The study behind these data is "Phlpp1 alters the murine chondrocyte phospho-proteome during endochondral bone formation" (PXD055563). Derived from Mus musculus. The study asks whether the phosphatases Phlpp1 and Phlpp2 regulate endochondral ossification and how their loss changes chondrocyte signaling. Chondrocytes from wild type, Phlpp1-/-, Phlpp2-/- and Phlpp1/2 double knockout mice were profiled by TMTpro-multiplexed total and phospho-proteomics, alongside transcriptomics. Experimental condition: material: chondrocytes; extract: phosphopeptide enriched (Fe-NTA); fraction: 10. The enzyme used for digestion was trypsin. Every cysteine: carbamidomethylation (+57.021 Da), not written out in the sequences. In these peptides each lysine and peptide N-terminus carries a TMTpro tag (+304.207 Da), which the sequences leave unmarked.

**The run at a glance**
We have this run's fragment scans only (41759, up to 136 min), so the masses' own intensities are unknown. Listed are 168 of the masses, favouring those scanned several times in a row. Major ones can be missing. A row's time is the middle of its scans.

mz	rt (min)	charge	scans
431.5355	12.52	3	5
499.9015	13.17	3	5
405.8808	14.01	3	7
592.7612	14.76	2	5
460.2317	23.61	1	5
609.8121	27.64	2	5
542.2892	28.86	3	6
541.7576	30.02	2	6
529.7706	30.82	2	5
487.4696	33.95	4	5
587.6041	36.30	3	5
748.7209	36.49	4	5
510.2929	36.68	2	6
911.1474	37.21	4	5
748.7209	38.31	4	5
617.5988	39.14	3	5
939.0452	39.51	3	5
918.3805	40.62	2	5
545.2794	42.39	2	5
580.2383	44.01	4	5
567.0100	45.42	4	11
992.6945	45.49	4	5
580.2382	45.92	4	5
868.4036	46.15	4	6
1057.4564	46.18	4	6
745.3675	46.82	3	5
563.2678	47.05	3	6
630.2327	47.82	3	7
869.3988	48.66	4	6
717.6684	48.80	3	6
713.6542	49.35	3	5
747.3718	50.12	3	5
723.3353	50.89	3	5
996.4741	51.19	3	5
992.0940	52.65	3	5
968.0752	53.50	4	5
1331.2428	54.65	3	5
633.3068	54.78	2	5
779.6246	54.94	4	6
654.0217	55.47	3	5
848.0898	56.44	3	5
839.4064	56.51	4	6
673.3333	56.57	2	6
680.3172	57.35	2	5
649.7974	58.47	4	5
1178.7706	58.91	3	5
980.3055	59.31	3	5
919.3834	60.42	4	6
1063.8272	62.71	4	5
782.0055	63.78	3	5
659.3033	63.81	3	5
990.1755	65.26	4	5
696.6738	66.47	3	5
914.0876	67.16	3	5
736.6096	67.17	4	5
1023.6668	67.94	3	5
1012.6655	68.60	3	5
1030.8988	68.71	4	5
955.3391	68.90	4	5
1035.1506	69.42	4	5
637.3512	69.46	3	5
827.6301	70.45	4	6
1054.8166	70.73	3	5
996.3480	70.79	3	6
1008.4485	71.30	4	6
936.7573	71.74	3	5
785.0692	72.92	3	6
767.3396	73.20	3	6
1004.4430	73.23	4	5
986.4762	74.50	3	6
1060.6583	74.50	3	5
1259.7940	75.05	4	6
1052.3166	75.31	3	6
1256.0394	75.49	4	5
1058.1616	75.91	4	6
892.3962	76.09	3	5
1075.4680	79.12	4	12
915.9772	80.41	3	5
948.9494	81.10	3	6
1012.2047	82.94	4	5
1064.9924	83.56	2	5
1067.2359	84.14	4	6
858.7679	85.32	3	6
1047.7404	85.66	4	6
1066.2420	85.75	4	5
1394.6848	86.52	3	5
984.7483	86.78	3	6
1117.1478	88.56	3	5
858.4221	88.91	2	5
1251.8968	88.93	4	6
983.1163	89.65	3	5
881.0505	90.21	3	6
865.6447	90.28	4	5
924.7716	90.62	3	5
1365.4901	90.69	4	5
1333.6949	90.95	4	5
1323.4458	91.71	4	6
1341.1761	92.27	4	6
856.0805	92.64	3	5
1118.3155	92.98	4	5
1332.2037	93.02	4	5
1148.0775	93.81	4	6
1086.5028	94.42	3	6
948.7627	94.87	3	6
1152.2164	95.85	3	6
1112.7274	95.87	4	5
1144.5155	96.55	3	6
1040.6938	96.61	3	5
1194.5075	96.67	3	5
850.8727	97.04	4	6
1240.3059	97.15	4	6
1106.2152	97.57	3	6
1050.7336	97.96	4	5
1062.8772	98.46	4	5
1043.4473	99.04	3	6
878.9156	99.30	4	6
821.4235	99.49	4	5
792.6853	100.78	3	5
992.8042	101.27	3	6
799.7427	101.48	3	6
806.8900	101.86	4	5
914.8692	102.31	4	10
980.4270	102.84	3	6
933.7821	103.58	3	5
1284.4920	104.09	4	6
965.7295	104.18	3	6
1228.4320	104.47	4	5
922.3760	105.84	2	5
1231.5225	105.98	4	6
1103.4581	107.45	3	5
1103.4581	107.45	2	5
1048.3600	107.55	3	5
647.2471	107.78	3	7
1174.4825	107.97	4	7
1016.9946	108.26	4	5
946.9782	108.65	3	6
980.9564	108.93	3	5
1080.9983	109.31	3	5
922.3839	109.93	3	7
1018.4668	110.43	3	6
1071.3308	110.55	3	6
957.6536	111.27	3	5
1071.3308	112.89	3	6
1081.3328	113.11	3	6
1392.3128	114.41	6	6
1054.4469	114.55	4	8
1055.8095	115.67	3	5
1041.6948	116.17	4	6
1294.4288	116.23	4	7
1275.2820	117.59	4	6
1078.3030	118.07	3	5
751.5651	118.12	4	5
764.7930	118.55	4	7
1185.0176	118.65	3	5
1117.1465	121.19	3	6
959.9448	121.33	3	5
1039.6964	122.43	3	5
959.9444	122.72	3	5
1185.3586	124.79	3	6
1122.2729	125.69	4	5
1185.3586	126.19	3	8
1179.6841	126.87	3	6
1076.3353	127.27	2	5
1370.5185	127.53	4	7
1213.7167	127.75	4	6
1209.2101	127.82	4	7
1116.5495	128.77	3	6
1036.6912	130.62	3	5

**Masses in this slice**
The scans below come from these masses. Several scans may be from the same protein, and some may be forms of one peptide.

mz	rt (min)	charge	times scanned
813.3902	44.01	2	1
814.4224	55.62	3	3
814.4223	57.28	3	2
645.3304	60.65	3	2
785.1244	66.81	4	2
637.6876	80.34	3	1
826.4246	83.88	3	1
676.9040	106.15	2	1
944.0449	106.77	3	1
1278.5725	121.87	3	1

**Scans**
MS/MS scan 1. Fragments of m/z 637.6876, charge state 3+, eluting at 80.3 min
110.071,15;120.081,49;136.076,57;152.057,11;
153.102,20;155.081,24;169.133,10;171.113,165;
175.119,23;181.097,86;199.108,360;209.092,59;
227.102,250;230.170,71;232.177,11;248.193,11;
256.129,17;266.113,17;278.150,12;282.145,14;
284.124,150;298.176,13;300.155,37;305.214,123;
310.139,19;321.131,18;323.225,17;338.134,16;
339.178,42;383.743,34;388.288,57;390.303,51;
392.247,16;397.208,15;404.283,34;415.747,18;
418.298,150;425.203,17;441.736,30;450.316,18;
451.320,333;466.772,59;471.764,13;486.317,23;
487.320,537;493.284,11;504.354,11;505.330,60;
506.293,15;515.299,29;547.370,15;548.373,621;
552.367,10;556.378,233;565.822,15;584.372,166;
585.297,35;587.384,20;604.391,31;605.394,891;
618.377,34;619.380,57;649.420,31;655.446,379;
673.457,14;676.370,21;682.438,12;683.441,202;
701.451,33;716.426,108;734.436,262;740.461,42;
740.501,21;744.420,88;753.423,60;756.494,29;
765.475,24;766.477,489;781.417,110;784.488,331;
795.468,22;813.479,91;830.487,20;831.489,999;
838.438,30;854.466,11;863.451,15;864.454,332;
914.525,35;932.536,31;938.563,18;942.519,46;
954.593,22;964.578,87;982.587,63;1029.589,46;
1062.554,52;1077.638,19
Peak identities: 451.320 = y(1); 548.373 = y(2); 605.394 = y(3); 734.436 = y(4); 831.489 = y(5); 932.536 = y(6); 466.772 = y(6)^2; 1029.589 = y(7); 515.299 = y(7)^2; 565.822 = y(8)^2; 418.298 = b(1); 585.297 = b(2); 781.417 = b(4); 587.384 = y(3)-H2O; 716.426 = y(4)-H2O; 813.479 = y(5)-H2O; 914.525 = y(6)-H2O; 506.293 = y(7)-H2O^2; 487.320 = b(2)-H3PO4; 584.372 = b(3)-H3PO4; 683.441 = b(4)-H3PO4; 784.488 = b(5)-H3PO4; 864.454 = b(5)-H2O; 982.587 = b(7)-H3PO4; 1062.554 = b(7)-H2O; 390.303 = a(1); 753.423 = a(4); 155.081 = internal-GP; 171.113 = internal-TP-CO; 181.097 = internal-TP-H2O; 199.108 = internal-TP; 209.092 = internal-PE-H2O; 227.102 = internal-PE; 266.113 = internal-PEG-H2O; 282.145 = internal-TPT-H2O; 284.124 = internal-PEG; 298.176 = internal-PVT; 300.155 = internal-TPT; 397.208 = internal-TPTP; 425.203 = internal-PTPE; 305.214 = tag ion
Top hit: LS[+79.9663]PVTPTPEGPK
Confidence in the match: 0.99
Protein: Zinc finger protein 687 (Znf687, Q9D2D7)

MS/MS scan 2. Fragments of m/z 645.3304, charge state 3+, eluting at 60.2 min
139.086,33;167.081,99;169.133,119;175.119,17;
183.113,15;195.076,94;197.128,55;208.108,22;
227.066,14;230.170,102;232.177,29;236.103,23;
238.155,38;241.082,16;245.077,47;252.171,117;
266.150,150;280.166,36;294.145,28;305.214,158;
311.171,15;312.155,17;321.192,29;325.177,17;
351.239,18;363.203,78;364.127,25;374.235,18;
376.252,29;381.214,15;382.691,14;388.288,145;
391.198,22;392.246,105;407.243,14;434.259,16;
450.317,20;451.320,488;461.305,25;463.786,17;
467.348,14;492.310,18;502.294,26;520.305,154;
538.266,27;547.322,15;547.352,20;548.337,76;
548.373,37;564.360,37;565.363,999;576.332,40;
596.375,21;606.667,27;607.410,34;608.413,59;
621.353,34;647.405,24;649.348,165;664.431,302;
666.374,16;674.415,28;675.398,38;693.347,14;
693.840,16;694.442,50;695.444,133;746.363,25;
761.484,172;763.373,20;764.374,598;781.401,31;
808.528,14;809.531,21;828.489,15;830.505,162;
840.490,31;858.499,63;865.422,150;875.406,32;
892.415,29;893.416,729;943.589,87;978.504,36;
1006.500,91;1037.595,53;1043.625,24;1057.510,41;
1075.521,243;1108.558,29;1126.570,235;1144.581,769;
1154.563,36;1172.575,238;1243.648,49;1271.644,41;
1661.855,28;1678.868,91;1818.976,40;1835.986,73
Peak identities: 451.320 = y(1); 565.363 = y(2); 664.431 = y(3); 761.484 = y(4); 392.246 = b(1); 520.305 = b(2); 649.348 = b(3); 764.374 = b(4); 893.416 = b(5); 1006.500 = b(6); 547.352 = y(2)-H2O; 548.337 = y(2)-NH3; 647.405 = y(3)-NH3; 830.505 = y(5)-H3PO4; 943.589 = y(6)-H3PO4; 502.294 = b(2)-H2O; 746.363 = b(4)-H2O; 875.406 = b(5)-H2O; 1075.521 = b(7)-H3PO4; 1172.575 = b(8)-H3PO4; 1271.644 = b(9)-H3PO4; 492.310 = a(2); 621.353 = a(3); 865.422 = a(5); 978.504 = a(6); 169.133 = internal-PV-CO; 197.128 = internal-PV; 227.066 = internal-ED-H2O; 245.077 = internal-ED; 311.171 = internal-PVN; 364.127 = internal-S[+79.9663]PV; 305.214 = tag ion
Top hit: SQEDEIS[+79.9663]PVNK
Confidence in the match: 0.99
Protein: Telomere-associated protein RIF1 (Rif1, Q6PR54)

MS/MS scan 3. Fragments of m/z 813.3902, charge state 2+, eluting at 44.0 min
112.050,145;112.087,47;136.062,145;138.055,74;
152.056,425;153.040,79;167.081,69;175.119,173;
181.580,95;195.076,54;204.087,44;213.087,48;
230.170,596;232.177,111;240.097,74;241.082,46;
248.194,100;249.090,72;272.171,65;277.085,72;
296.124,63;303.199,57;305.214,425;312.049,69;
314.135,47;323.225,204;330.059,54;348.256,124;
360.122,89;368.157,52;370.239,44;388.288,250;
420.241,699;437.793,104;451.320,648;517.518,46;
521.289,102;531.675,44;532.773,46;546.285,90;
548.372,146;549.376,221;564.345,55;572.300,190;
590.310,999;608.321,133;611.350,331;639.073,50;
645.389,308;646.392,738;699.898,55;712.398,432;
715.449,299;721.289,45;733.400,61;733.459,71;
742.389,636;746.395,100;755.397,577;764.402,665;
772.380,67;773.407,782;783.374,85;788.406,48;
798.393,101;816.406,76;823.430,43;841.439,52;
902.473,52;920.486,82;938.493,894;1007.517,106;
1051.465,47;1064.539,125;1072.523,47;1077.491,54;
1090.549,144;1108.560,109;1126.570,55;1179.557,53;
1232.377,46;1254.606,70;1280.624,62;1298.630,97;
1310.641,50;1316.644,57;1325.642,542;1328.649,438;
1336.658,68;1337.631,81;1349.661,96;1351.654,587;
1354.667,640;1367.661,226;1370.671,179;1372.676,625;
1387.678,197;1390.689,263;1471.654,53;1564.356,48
Peak identities: 451.320 = y(1); 611.350 = y(2); 712.398 = y(3); 841.439 = y(4); 938.493 = y(5); 420.241 = b(1); 521.289 = b(2); 823.430 = y(4)-H2O; 920.486 = y(5)-H2O; 1007.517 = y(6)-H3PO4; 1108.560 = y(7)-H3PO4; 590.310 = b(3)-H3PO4; 816.406 = b(5)-H3PO4; 1077.491 = b(7)-H3PO4; 764.402 = precursor-H3PO4^2; 305.214 = tag ion
Top hit: DTS[+79.9663]PETCK
Confidence in the match: 0.99
Protein: Putative ATP-dependent RNA helicase DHX57 (Dhx57, Q6P5D3)

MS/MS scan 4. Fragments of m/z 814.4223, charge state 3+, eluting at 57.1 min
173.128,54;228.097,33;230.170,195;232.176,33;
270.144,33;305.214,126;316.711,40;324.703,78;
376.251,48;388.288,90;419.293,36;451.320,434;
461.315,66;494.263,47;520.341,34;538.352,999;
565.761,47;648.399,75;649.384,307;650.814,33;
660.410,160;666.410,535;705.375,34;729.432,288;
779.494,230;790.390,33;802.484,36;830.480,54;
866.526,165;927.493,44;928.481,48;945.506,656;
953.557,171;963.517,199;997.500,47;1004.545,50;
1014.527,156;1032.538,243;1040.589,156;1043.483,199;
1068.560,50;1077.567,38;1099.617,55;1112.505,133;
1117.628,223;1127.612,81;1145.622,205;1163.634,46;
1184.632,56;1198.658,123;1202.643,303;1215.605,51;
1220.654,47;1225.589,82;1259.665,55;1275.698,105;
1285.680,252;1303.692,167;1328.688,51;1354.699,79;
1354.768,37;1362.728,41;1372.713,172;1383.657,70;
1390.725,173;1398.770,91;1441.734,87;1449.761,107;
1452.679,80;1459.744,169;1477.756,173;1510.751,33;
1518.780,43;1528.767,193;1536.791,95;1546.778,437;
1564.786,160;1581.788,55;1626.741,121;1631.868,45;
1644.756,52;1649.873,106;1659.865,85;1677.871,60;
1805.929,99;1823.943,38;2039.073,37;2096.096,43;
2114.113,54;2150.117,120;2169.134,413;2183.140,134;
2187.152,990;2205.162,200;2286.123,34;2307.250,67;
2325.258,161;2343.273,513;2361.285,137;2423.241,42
Peak identities: 451.320 = y(1); 538.352 = y(2); 666.410 = y(3); 779.494 = y(4); 866.526 = y(5); 953.557 = y(6); 1040.589 = y(7); 1198.658 = y(9); 1398.770 = y(11); 461.315 = b(1); 660.410 = b(3); 1043.483 = b(6); 565.761 = b(7)^2; 650.814 = b(9)^2; 520.341 = y(2)-H2O; 648.399 = y(3)-H2O; 649.384 = y(3)-NH3; 324.703 = y(3)-H2O^2; 729.432 = b(4)-H3PO4; 830.480 = b(5)-H3PO4; 945.506 = b(6)-H3PO4; 1032.538 = b(7)-H3PO4; 1112.505 = b(7)-H2O; 1145.622 = b(8)-H3PO4; 1225.589 = b(8)-H2O; 1202.643 = b(9)-H3PO4; 1303.692 = b(10)-H3PO4; 1383.657 = b(10)-H2O; 1390.725 = b(11)-H3PO4; 1477.756 = b(12)-H3PO4; 1564.786 = b(13)-H3PO4; 1644.756 = b(13)-H2O; 1677.871 = b(14)-H3PO4; 1805.929 = b(15)-H3PO4; 305.214 = tag ion
Top hit: RAQS[+79.9663]TDSLGTSSSLQSK
Confidence in the match: 0.75
Other possibilities: RAQST[+79.9663]DSLGTSSSLQSK - 0.20
The site of the modification is ambiguous.
Protein: Rab GTPase-binding effector protein 1 (Rabep1, O35551)

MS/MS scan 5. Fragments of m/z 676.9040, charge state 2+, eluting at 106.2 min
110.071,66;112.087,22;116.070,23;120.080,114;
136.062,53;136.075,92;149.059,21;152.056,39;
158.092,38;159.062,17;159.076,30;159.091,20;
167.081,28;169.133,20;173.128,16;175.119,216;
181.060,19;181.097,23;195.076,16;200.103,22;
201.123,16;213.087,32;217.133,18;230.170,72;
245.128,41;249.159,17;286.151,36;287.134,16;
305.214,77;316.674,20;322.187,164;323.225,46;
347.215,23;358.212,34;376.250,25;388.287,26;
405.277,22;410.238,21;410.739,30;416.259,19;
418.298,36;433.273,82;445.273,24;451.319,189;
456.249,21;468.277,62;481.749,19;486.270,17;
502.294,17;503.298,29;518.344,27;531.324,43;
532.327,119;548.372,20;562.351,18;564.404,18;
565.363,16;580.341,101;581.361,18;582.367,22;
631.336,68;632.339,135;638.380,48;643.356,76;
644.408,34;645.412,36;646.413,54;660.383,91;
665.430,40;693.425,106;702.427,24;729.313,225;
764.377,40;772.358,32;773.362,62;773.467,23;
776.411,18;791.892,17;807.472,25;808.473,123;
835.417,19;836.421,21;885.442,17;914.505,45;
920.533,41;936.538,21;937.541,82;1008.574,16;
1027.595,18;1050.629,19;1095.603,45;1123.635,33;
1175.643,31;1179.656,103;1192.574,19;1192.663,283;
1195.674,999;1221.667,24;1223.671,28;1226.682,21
Peak identities: 175.119 = y(1); 416.259 = y(3); 660.383 = y(5); 773.467 = y(6); 920.533 = y(7); 433.273 = b(1); 580.341 = b(2); 693.425 = b(3); 937.541 = b(5); 1050.629 = b(6); 158.092 = y(1)-NH3; 286.151 = y(2)-NH3; 643.356 = y(5)-NH3; 405.277 = a(1); 665.430 = a(3); 358.212 = internal-FLP; 486.270 = internal-PFLQ; 112.087 = imm R-NH3; 120.080 = imm F; 305.214 = tag ion
Top hit: QFLPFLQR
Confidence in the match: 0.99
Protein: Staphylococcal nuclease domain-containing protein 1 (Snd1, Q78PY7)

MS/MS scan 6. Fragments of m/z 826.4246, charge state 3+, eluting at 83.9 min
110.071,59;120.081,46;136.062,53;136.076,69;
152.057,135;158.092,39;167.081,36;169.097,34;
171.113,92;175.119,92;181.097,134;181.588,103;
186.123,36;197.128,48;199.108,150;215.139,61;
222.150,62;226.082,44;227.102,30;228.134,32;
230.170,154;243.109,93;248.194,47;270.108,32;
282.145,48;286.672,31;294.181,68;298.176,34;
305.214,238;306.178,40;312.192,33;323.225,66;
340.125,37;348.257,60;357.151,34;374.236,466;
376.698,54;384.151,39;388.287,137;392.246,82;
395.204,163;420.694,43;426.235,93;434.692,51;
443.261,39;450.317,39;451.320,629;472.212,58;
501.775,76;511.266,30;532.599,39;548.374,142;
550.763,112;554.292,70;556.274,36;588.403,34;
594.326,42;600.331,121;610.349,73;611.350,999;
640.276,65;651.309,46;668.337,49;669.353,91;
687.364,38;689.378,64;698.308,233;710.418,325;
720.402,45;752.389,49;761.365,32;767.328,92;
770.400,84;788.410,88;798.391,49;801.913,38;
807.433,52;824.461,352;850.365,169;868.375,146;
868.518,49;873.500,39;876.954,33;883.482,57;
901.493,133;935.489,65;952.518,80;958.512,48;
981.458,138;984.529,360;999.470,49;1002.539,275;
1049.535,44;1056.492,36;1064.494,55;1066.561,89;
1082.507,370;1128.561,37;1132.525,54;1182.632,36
Peak identities: 451.320 = y(1); 611.350 = y(2); 306.178 = y(2)^2; 710.418 = y(3); 824.461 = y(4); 952.518 = y(5); 1066.561 = y(6); 689.378 = y(9)^2; 669.353 = y(15)^3; 472.212 = b(1); 698.308 = b(3); 999.470 = b(6); 594.326 = y(2)-NH3; 807.433 = y(4)-NH3; 935.489 = y(5)-NH3; 1049.535 = y(6)-NH3; 600.331 = b(3)-H3PO4; 687.364 = b(4)-H3PO4; 767.328 = b(4)-H2O; 788.410 = b(5)-H3PO4; 868.375 = b(5)-H2O; 901.493 = b(6)-H3PO4; 981.458 = b(6)-H2O; 1002.539 = b(7)-H3PO4; 1082.507 = b(7)-H2O; 171.113 = internal-TP-CO; 181.097 = internal-TP-H2O; 197.128 = internal-TL-H2O; 199.108 = internal-TP; 215.139 = internal-TL; 227.102 = internal-PE; 228.134 = internal-LN; 243.109 = internal-NQ; 294.181 = internal-LTP-H2O; 312.192 = internal-LTP; 357.151 = internal-NQN; 426.235 = internal-PTLN; 554.292 = internal-PTLNQ; 668.337 = internal-PTLNQN; 305.214 = tag ion
Top hit: S[+79.9663]PESTLTPTLNQNVCK
Confidence in the match: 0.99
Protein: Ras association domain-containing protein 5 (Rassf5, Q5EBH1)

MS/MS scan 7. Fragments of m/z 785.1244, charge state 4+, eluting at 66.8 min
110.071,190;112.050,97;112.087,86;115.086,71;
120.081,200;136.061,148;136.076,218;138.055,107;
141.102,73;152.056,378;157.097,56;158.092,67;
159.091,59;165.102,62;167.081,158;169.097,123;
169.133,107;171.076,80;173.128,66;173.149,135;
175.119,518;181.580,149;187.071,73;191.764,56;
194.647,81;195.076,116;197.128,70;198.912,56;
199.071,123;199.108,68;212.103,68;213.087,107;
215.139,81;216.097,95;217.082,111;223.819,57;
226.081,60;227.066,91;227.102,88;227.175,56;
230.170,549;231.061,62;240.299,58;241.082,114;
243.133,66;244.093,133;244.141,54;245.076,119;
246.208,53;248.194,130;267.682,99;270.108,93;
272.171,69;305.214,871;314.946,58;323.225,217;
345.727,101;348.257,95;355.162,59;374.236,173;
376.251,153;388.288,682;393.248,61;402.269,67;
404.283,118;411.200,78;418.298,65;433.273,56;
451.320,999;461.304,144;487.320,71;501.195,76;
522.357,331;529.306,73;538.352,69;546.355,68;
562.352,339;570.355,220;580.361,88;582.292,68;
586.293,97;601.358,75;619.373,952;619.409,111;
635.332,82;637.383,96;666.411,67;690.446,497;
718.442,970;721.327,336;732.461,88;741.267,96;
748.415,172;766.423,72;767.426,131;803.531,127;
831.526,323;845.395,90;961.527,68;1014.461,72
Peak identities: none
Top hit: not identified

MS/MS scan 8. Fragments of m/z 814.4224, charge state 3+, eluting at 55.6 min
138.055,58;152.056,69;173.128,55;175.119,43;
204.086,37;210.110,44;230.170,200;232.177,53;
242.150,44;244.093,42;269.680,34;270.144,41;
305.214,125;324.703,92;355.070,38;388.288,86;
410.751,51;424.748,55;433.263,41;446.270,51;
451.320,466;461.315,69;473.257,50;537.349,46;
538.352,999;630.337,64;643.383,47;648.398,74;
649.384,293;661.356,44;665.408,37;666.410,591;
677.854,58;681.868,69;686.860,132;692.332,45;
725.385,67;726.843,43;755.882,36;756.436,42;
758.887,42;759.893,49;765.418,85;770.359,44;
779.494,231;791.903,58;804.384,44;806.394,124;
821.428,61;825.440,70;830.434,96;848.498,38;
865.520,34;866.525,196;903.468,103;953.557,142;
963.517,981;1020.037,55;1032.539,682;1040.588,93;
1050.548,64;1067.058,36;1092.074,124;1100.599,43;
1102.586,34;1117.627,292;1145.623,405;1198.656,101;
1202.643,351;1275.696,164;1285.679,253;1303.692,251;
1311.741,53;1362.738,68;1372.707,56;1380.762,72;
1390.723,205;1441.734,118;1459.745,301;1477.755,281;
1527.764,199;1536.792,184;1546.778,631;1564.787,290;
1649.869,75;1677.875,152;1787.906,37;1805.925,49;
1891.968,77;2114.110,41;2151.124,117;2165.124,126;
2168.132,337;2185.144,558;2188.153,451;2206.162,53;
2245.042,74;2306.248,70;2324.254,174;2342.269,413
Peak identities: 451.320 = y(1); 538.352 = y(2); 269.680 = y(2)^2; 666.410 = y(3); 779.494 = y(4); 866.525 = y(5); 953.557 = y(6); 1040.588 = y(7); 1198.656 = y(9); 1311.741 = y(10); 461.315 = b(1); 848.498 = b(5); 424.748 = b(5)^2; 963.517 = b(6); 648.398 = y(3)-H2O; 649.384 = y(3)-NH3; 324.703 = y(3)-H2O^2; 1380.762 = y(11)-H3PO4; 643.383 = b(3)-NH3; 473.257 = b(6)-H2O^2; 1032.539 = b(7)-H3PO4; 1145.623 = b(8)-H3PO4; 1202.643 = b(9)-H3PO4; 1303.692 = b(10)-H3PO4; 692.332 = b(10)-H2O^2; 1390.723 = b(11)-H3PO4; 1477.755 = b(12)-H3PO4; 1564.787 = b(13)-H3PO4; 1677.875 = b(14)-H3PO4; 1805.925 = b(15)-H3PO4; 903.468 = b(15)-H3PO4^2; 242.150 = internal-LQ; 305.214 = tag ion
Top hit: RAQSTDS[+79.9663]LGTSSSLQSK
Confidence in the match: 0.95
Protein: Rab GTPase-binding effector protein 1 (Rabep1, O35551)

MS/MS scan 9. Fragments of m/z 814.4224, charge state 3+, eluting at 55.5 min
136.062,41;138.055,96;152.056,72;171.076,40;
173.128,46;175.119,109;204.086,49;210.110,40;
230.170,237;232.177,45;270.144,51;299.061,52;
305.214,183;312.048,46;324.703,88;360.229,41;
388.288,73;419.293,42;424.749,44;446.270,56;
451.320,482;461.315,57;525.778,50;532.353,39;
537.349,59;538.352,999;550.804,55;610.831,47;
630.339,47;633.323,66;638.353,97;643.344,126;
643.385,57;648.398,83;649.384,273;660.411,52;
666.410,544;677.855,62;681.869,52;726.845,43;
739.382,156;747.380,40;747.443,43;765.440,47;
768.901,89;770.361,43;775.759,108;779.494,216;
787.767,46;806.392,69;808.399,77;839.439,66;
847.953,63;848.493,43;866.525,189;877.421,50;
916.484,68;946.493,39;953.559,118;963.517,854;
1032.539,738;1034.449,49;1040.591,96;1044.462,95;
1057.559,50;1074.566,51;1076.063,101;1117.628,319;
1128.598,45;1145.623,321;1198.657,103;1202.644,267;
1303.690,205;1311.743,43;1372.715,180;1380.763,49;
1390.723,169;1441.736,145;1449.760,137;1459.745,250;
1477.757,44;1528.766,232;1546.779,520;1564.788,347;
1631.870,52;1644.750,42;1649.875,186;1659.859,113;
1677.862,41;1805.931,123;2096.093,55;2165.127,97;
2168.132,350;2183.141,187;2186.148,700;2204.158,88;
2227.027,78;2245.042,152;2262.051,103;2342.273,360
Peak identities: 451.320 = y(1); 538.352 = y(2); 666.410 = y(3); 779.494 = y(4); 866.525 = y(5); 953.559 = y(6); 1040.591 = y(7); 461.315 = b(1); 532.353 = b(2); 660.411 = b(3); 747.443 = b(4); 848.493 = b(5); 424.749 = b(5)^2; 963.517 = b(6); 525.778 = b(7)^2; 610.831 = b(9)^2; 648.398 = y(3)-H2O; 649.384 = y(3)-NH3; 324.703 = y(3)-H2O^2; 1380.763 = y(11)-H3PO4; 643.385 = b(3)-NH3; 946.493 = b(6)-NH3; 1032.539 = b(7)-H2O; 1145.623 = b(8)-H2O; 1202.644 = b(9)-H2O; 1303.690 = b(10)-H3PO4; 1390.723 = b(11)-H3PO4; 1477.757 = b(12)-H3PO4; 739.382 = b(12)-H3PO4^2; 1564.788 = b(13)-H3PO4; 1644.750 = b(13)-H2O; 1677.862 = b(14)-H3PO4; 839.439 = b(14)-H3PO4^2; 1805.931 = b(15)-H3PO4; 305.214 = tag ion
Top hit: RAQSTDSLGT[+79.9663]SSSLQSK
Confidence in the match: 0.45
Other possibilities: RAQSTDS[+79.9663]LGTSSSLQSK - 0.45; RAQSTDSLGTS[+79.9663]SSLQSK - 0.05
The site of the modification is ambiguous.
Protein: Rab GTPase-binding effector protein 1 (Rabep1, O35551)

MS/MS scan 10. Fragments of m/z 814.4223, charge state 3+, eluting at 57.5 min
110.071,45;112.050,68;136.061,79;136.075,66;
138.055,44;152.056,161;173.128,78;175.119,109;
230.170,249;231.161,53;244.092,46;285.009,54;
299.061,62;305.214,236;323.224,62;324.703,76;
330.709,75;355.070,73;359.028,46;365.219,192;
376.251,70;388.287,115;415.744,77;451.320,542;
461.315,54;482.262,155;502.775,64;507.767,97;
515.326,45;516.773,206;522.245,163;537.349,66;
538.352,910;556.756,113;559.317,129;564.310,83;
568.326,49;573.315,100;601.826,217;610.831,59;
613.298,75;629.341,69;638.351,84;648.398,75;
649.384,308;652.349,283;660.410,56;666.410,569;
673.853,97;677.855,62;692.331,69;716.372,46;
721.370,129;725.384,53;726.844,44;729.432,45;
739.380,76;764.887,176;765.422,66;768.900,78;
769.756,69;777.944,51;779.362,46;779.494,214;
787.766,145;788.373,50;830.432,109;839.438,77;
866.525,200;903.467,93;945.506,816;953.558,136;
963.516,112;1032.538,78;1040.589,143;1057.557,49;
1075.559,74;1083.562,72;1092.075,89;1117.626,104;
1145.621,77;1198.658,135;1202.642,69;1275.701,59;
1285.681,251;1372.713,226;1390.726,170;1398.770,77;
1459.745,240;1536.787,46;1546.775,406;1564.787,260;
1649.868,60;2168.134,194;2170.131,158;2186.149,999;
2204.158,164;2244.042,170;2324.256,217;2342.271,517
Same precursor as scan 8, but 2 min later. A modification may sit on another residue here, which would move the fragments between the two sites. Shared peaks include that scan's y(1), y(2), y(3), y(4), y(5), y(6), y(7) and y(9).
Peak identities: 451.320 = y(1); 538.352 = y(2); 666.410 = y(3); 779.494 = y(4); 866.525 = y(5); 953.558 = y(6); 1040.589 = y(7); 1198.658 = y(9); 1398.770 = y(11); 461.315 = b(1); 231.161 = b(1)^2; 660.410 = b(3); 330.709 = b(3)^2; 522.245 = b(6)^2; 788.373 = b(12)^2; 648.398 = y(3)-H2O; 649.384 = y(3)-NH3; 324.703 = y(3)-H2O^2; 515.326 = b(2)-NH3; 729.432 = b(4)-H3PO4; 365.219 = b(4)-H3PO4^2; 415.744 = b(5)-H3PO4^2; 945.506 = b(6)-H3PO4; 1032.538 = b(7)-H3PO4; 516.773 = b(7)-H3PO4^2; 556.756 = b(7)-H2O^2; 1145.621 = b(8)-H3PO4; 573.315 = b(8)-H3PO4^2; 613.298 = b(8)-H2O^2; 1202.642 = b(9)-H3PO4; 601.826 = b(9)-H3PO4^2; 652.349 = b(10)-H3PO4^2; 692.331 = b(10)-H2O^2; 1390.726 = b(11)-H3PO4; 739.380 = b(12)-H3PO4^2; 779.362 = b(12)-H2O^2; 1564.787 = b(13)-H3PO4; 839.438 = b(14)-H3PO4^2; 903.467 = b(15)-H3PO4^2; 305.214 = tag ion
Top hit: RAQS[+79.9663]TDSLGTSSSLQSK
Confidence in the match: 0.95
Protein: Rab GTPase-binding effector protein 1 (Rabep1, O35551)

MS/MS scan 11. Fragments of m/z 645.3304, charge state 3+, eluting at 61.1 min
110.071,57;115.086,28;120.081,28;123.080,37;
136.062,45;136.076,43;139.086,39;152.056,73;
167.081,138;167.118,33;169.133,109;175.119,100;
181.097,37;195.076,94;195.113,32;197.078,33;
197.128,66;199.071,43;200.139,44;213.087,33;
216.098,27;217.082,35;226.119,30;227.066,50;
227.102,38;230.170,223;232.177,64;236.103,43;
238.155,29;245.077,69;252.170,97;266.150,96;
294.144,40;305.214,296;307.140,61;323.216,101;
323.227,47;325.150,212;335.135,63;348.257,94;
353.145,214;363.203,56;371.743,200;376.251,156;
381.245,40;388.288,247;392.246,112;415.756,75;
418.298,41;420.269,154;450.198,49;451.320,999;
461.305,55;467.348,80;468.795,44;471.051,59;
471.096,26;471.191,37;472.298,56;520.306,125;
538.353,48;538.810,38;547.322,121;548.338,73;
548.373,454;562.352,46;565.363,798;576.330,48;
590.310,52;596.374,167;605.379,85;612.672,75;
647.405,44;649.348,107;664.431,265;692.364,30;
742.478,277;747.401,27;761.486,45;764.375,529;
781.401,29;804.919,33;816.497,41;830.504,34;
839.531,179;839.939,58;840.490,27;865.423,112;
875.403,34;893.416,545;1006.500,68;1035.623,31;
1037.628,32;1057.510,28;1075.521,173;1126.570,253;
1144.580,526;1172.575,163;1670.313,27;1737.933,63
Same precursor as scan 2. The peaks in common include that scan's b(3), b(4), b(5), b(6), y(1), y(2), y(3) and y(4).
Peak identities: 451.320 = y(1); 565.363 = y(2); 664.431 = y(3); 761.486 = y(4); 381.245 = y(4)^2; 392.246 = b(1); 520.306 = b(2); 649.348 = b(3); 764.375 = b(4); 893.416 = b(5); 1006.500 = b(6); 548.338 = y(2)-NH3; 647.405 = y(3)-NH3; 830.504 = y(5)-H3PO4; 415.756 = y(5)-H3PO4^2; 472.298 = y(6)-H3PO4^2; 875.403 = b(5)-H2O; 1075.521 = b(7)-H3PO4; 1172.575 = b(8)-H3PO4; 865.423 = a(5); 612.672 = precursor-H3PO4^3; 305.214 = tag ion
Top hit: SQEDEIS[+79.9663]PVNK
Confidence in the match: 0.99
Protein: Telomere-associated protein RIF1 (Rif1, Q6PR54)

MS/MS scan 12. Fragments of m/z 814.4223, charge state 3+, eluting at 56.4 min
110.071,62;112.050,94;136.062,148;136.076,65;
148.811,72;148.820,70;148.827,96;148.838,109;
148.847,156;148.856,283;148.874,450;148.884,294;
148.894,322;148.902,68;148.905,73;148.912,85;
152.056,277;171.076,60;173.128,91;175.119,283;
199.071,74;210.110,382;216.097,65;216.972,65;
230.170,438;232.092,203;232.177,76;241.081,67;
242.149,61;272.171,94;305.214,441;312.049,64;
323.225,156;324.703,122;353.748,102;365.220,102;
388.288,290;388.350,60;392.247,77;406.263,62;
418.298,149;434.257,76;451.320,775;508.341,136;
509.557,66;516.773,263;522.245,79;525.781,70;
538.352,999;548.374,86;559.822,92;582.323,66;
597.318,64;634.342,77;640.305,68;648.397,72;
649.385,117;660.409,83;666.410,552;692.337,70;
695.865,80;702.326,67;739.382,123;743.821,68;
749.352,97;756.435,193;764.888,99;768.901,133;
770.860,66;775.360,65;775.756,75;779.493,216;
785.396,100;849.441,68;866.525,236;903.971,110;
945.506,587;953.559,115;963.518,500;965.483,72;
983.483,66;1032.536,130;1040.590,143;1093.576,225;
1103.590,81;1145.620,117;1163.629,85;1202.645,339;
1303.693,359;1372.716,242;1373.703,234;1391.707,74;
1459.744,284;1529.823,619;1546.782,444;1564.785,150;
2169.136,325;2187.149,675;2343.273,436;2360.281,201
The same precursor as scan 10. A modification may sit on another residue here, which would move the fragments between the two sites. The peaks in common include scan 10's b(3), y(1), y(2), y(3), y(4), y(5), y(6) and y(7).
Peak identities: 451.320 = y(1); 538.352 = y(2); 666.410 = y(3); 779.493 = y(4); 866.525 = y(5); 953.559 = y(6); 1040.590 = y(7); 1391.707 = y(10); 660.409 = b(3); 963.518 = b(6); 525.781 = b(7)^2; 1163.629 = b(8); 582.323 = b(8)^2; 648.397 = y(3)-H2O; 649.385 = y(3)-NH3; 324.703 = y(3)-H2O^2; 1373.703 = y(10)-H2O; 365.220 = b(4)-H2O^2; 945.506 = b(6)-H2O; 1032.536 = b(7)-H2O; 516.773 = b(7)-H2O^2; 1145.620 = b(8)-H2O; 1202.645 = b(9)-H2O; 1303.693 = b(10)-H3PO4; 692.337 = b(10)-H2O^2; 695.865 = b(11)-H3PO4^2; 739.382 = b(12)-H3PO4^2; 1564.785 = b(13)-H3PO4; 305.214 = tag ion
Top hit: RAQSTDSLGT[+79.9663]SSSLQSK
Confidence in the match: 0.55
Other possibilities: RAQS[+79.9663]TDSLGTSSSLQSK - 0.30; RAQSTDS[+79.9663]LGTSSSLQSK - 0.05
The site of the modification is ambiguous.
Protein: Rab GTPase-binding effector protein 1 (Rabep1, O35551)

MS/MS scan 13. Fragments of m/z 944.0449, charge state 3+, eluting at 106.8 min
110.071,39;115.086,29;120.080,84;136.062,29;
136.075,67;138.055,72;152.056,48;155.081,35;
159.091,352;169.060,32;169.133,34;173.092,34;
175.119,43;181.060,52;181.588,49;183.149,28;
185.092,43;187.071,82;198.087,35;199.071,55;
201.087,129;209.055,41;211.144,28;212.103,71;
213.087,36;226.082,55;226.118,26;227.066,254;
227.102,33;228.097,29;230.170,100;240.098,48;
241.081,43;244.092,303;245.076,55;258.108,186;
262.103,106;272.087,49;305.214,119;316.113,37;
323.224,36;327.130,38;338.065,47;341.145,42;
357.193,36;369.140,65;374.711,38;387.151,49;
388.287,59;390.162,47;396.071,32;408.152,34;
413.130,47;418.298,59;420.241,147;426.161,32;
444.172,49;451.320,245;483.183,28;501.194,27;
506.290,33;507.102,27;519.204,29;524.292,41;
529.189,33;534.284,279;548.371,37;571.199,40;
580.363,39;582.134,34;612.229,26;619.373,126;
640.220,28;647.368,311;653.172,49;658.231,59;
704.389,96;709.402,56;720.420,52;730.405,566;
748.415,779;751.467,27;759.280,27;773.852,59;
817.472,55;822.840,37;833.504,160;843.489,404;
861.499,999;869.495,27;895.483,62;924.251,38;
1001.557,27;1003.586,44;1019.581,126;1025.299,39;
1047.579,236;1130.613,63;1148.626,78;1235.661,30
Peak identities: none
Top hit: not identified

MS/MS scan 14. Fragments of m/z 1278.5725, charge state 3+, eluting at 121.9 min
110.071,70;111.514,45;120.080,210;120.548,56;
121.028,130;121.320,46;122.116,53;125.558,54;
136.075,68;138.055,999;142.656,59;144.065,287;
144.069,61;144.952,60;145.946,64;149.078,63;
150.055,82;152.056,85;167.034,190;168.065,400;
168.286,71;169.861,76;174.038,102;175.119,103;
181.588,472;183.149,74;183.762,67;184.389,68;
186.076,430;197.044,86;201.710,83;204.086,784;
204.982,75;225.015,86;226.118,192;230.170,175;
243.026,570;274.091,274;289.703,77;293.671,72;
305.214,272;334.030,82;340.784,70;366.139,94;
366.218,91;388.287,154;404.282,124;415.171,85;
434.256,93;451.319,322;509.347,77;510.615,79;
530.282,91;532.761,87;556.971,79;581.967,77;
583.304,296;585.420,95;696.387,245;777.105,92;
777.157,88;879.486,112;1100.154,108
Peak identities: none
Top hit: no peptide assigned

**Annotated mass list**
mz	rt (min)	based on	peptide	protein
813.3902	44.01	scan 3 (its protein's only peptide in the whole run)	DTS[+79.9663]PETCK	Dhx57 (rests on one peptide)
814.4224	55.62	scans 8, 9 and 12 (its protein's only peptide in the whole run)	RAQSTDS[+79.9663]LGTSSSLQSK	Rabep1 (rests on one peptide)
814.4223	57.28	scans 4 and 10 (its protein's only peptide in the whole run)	RAQS[+79.9663]TDSLGTSSSLQSK	Rabep1 (rests on one peptide)
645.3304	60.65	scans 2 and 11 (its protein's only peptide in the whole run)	SQEDEIS[+79.9663]PVNK	Rif1 (rests on one peptide)
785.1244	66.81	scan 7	no label	-
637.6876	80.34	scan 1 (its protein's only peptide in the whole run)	LS[+79.9663]PVTPTPEGPK	Znf687 (rests on one peptide)
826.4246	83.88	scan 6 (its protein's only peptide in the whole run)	S[+79.9663]PESTLTPTLNQNVCK	Rassf5 (rests on one peptide)
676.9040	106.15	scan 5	QFLPFLQR	Snd1
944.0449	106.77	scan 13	no label	-
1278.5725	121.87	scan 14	no label	-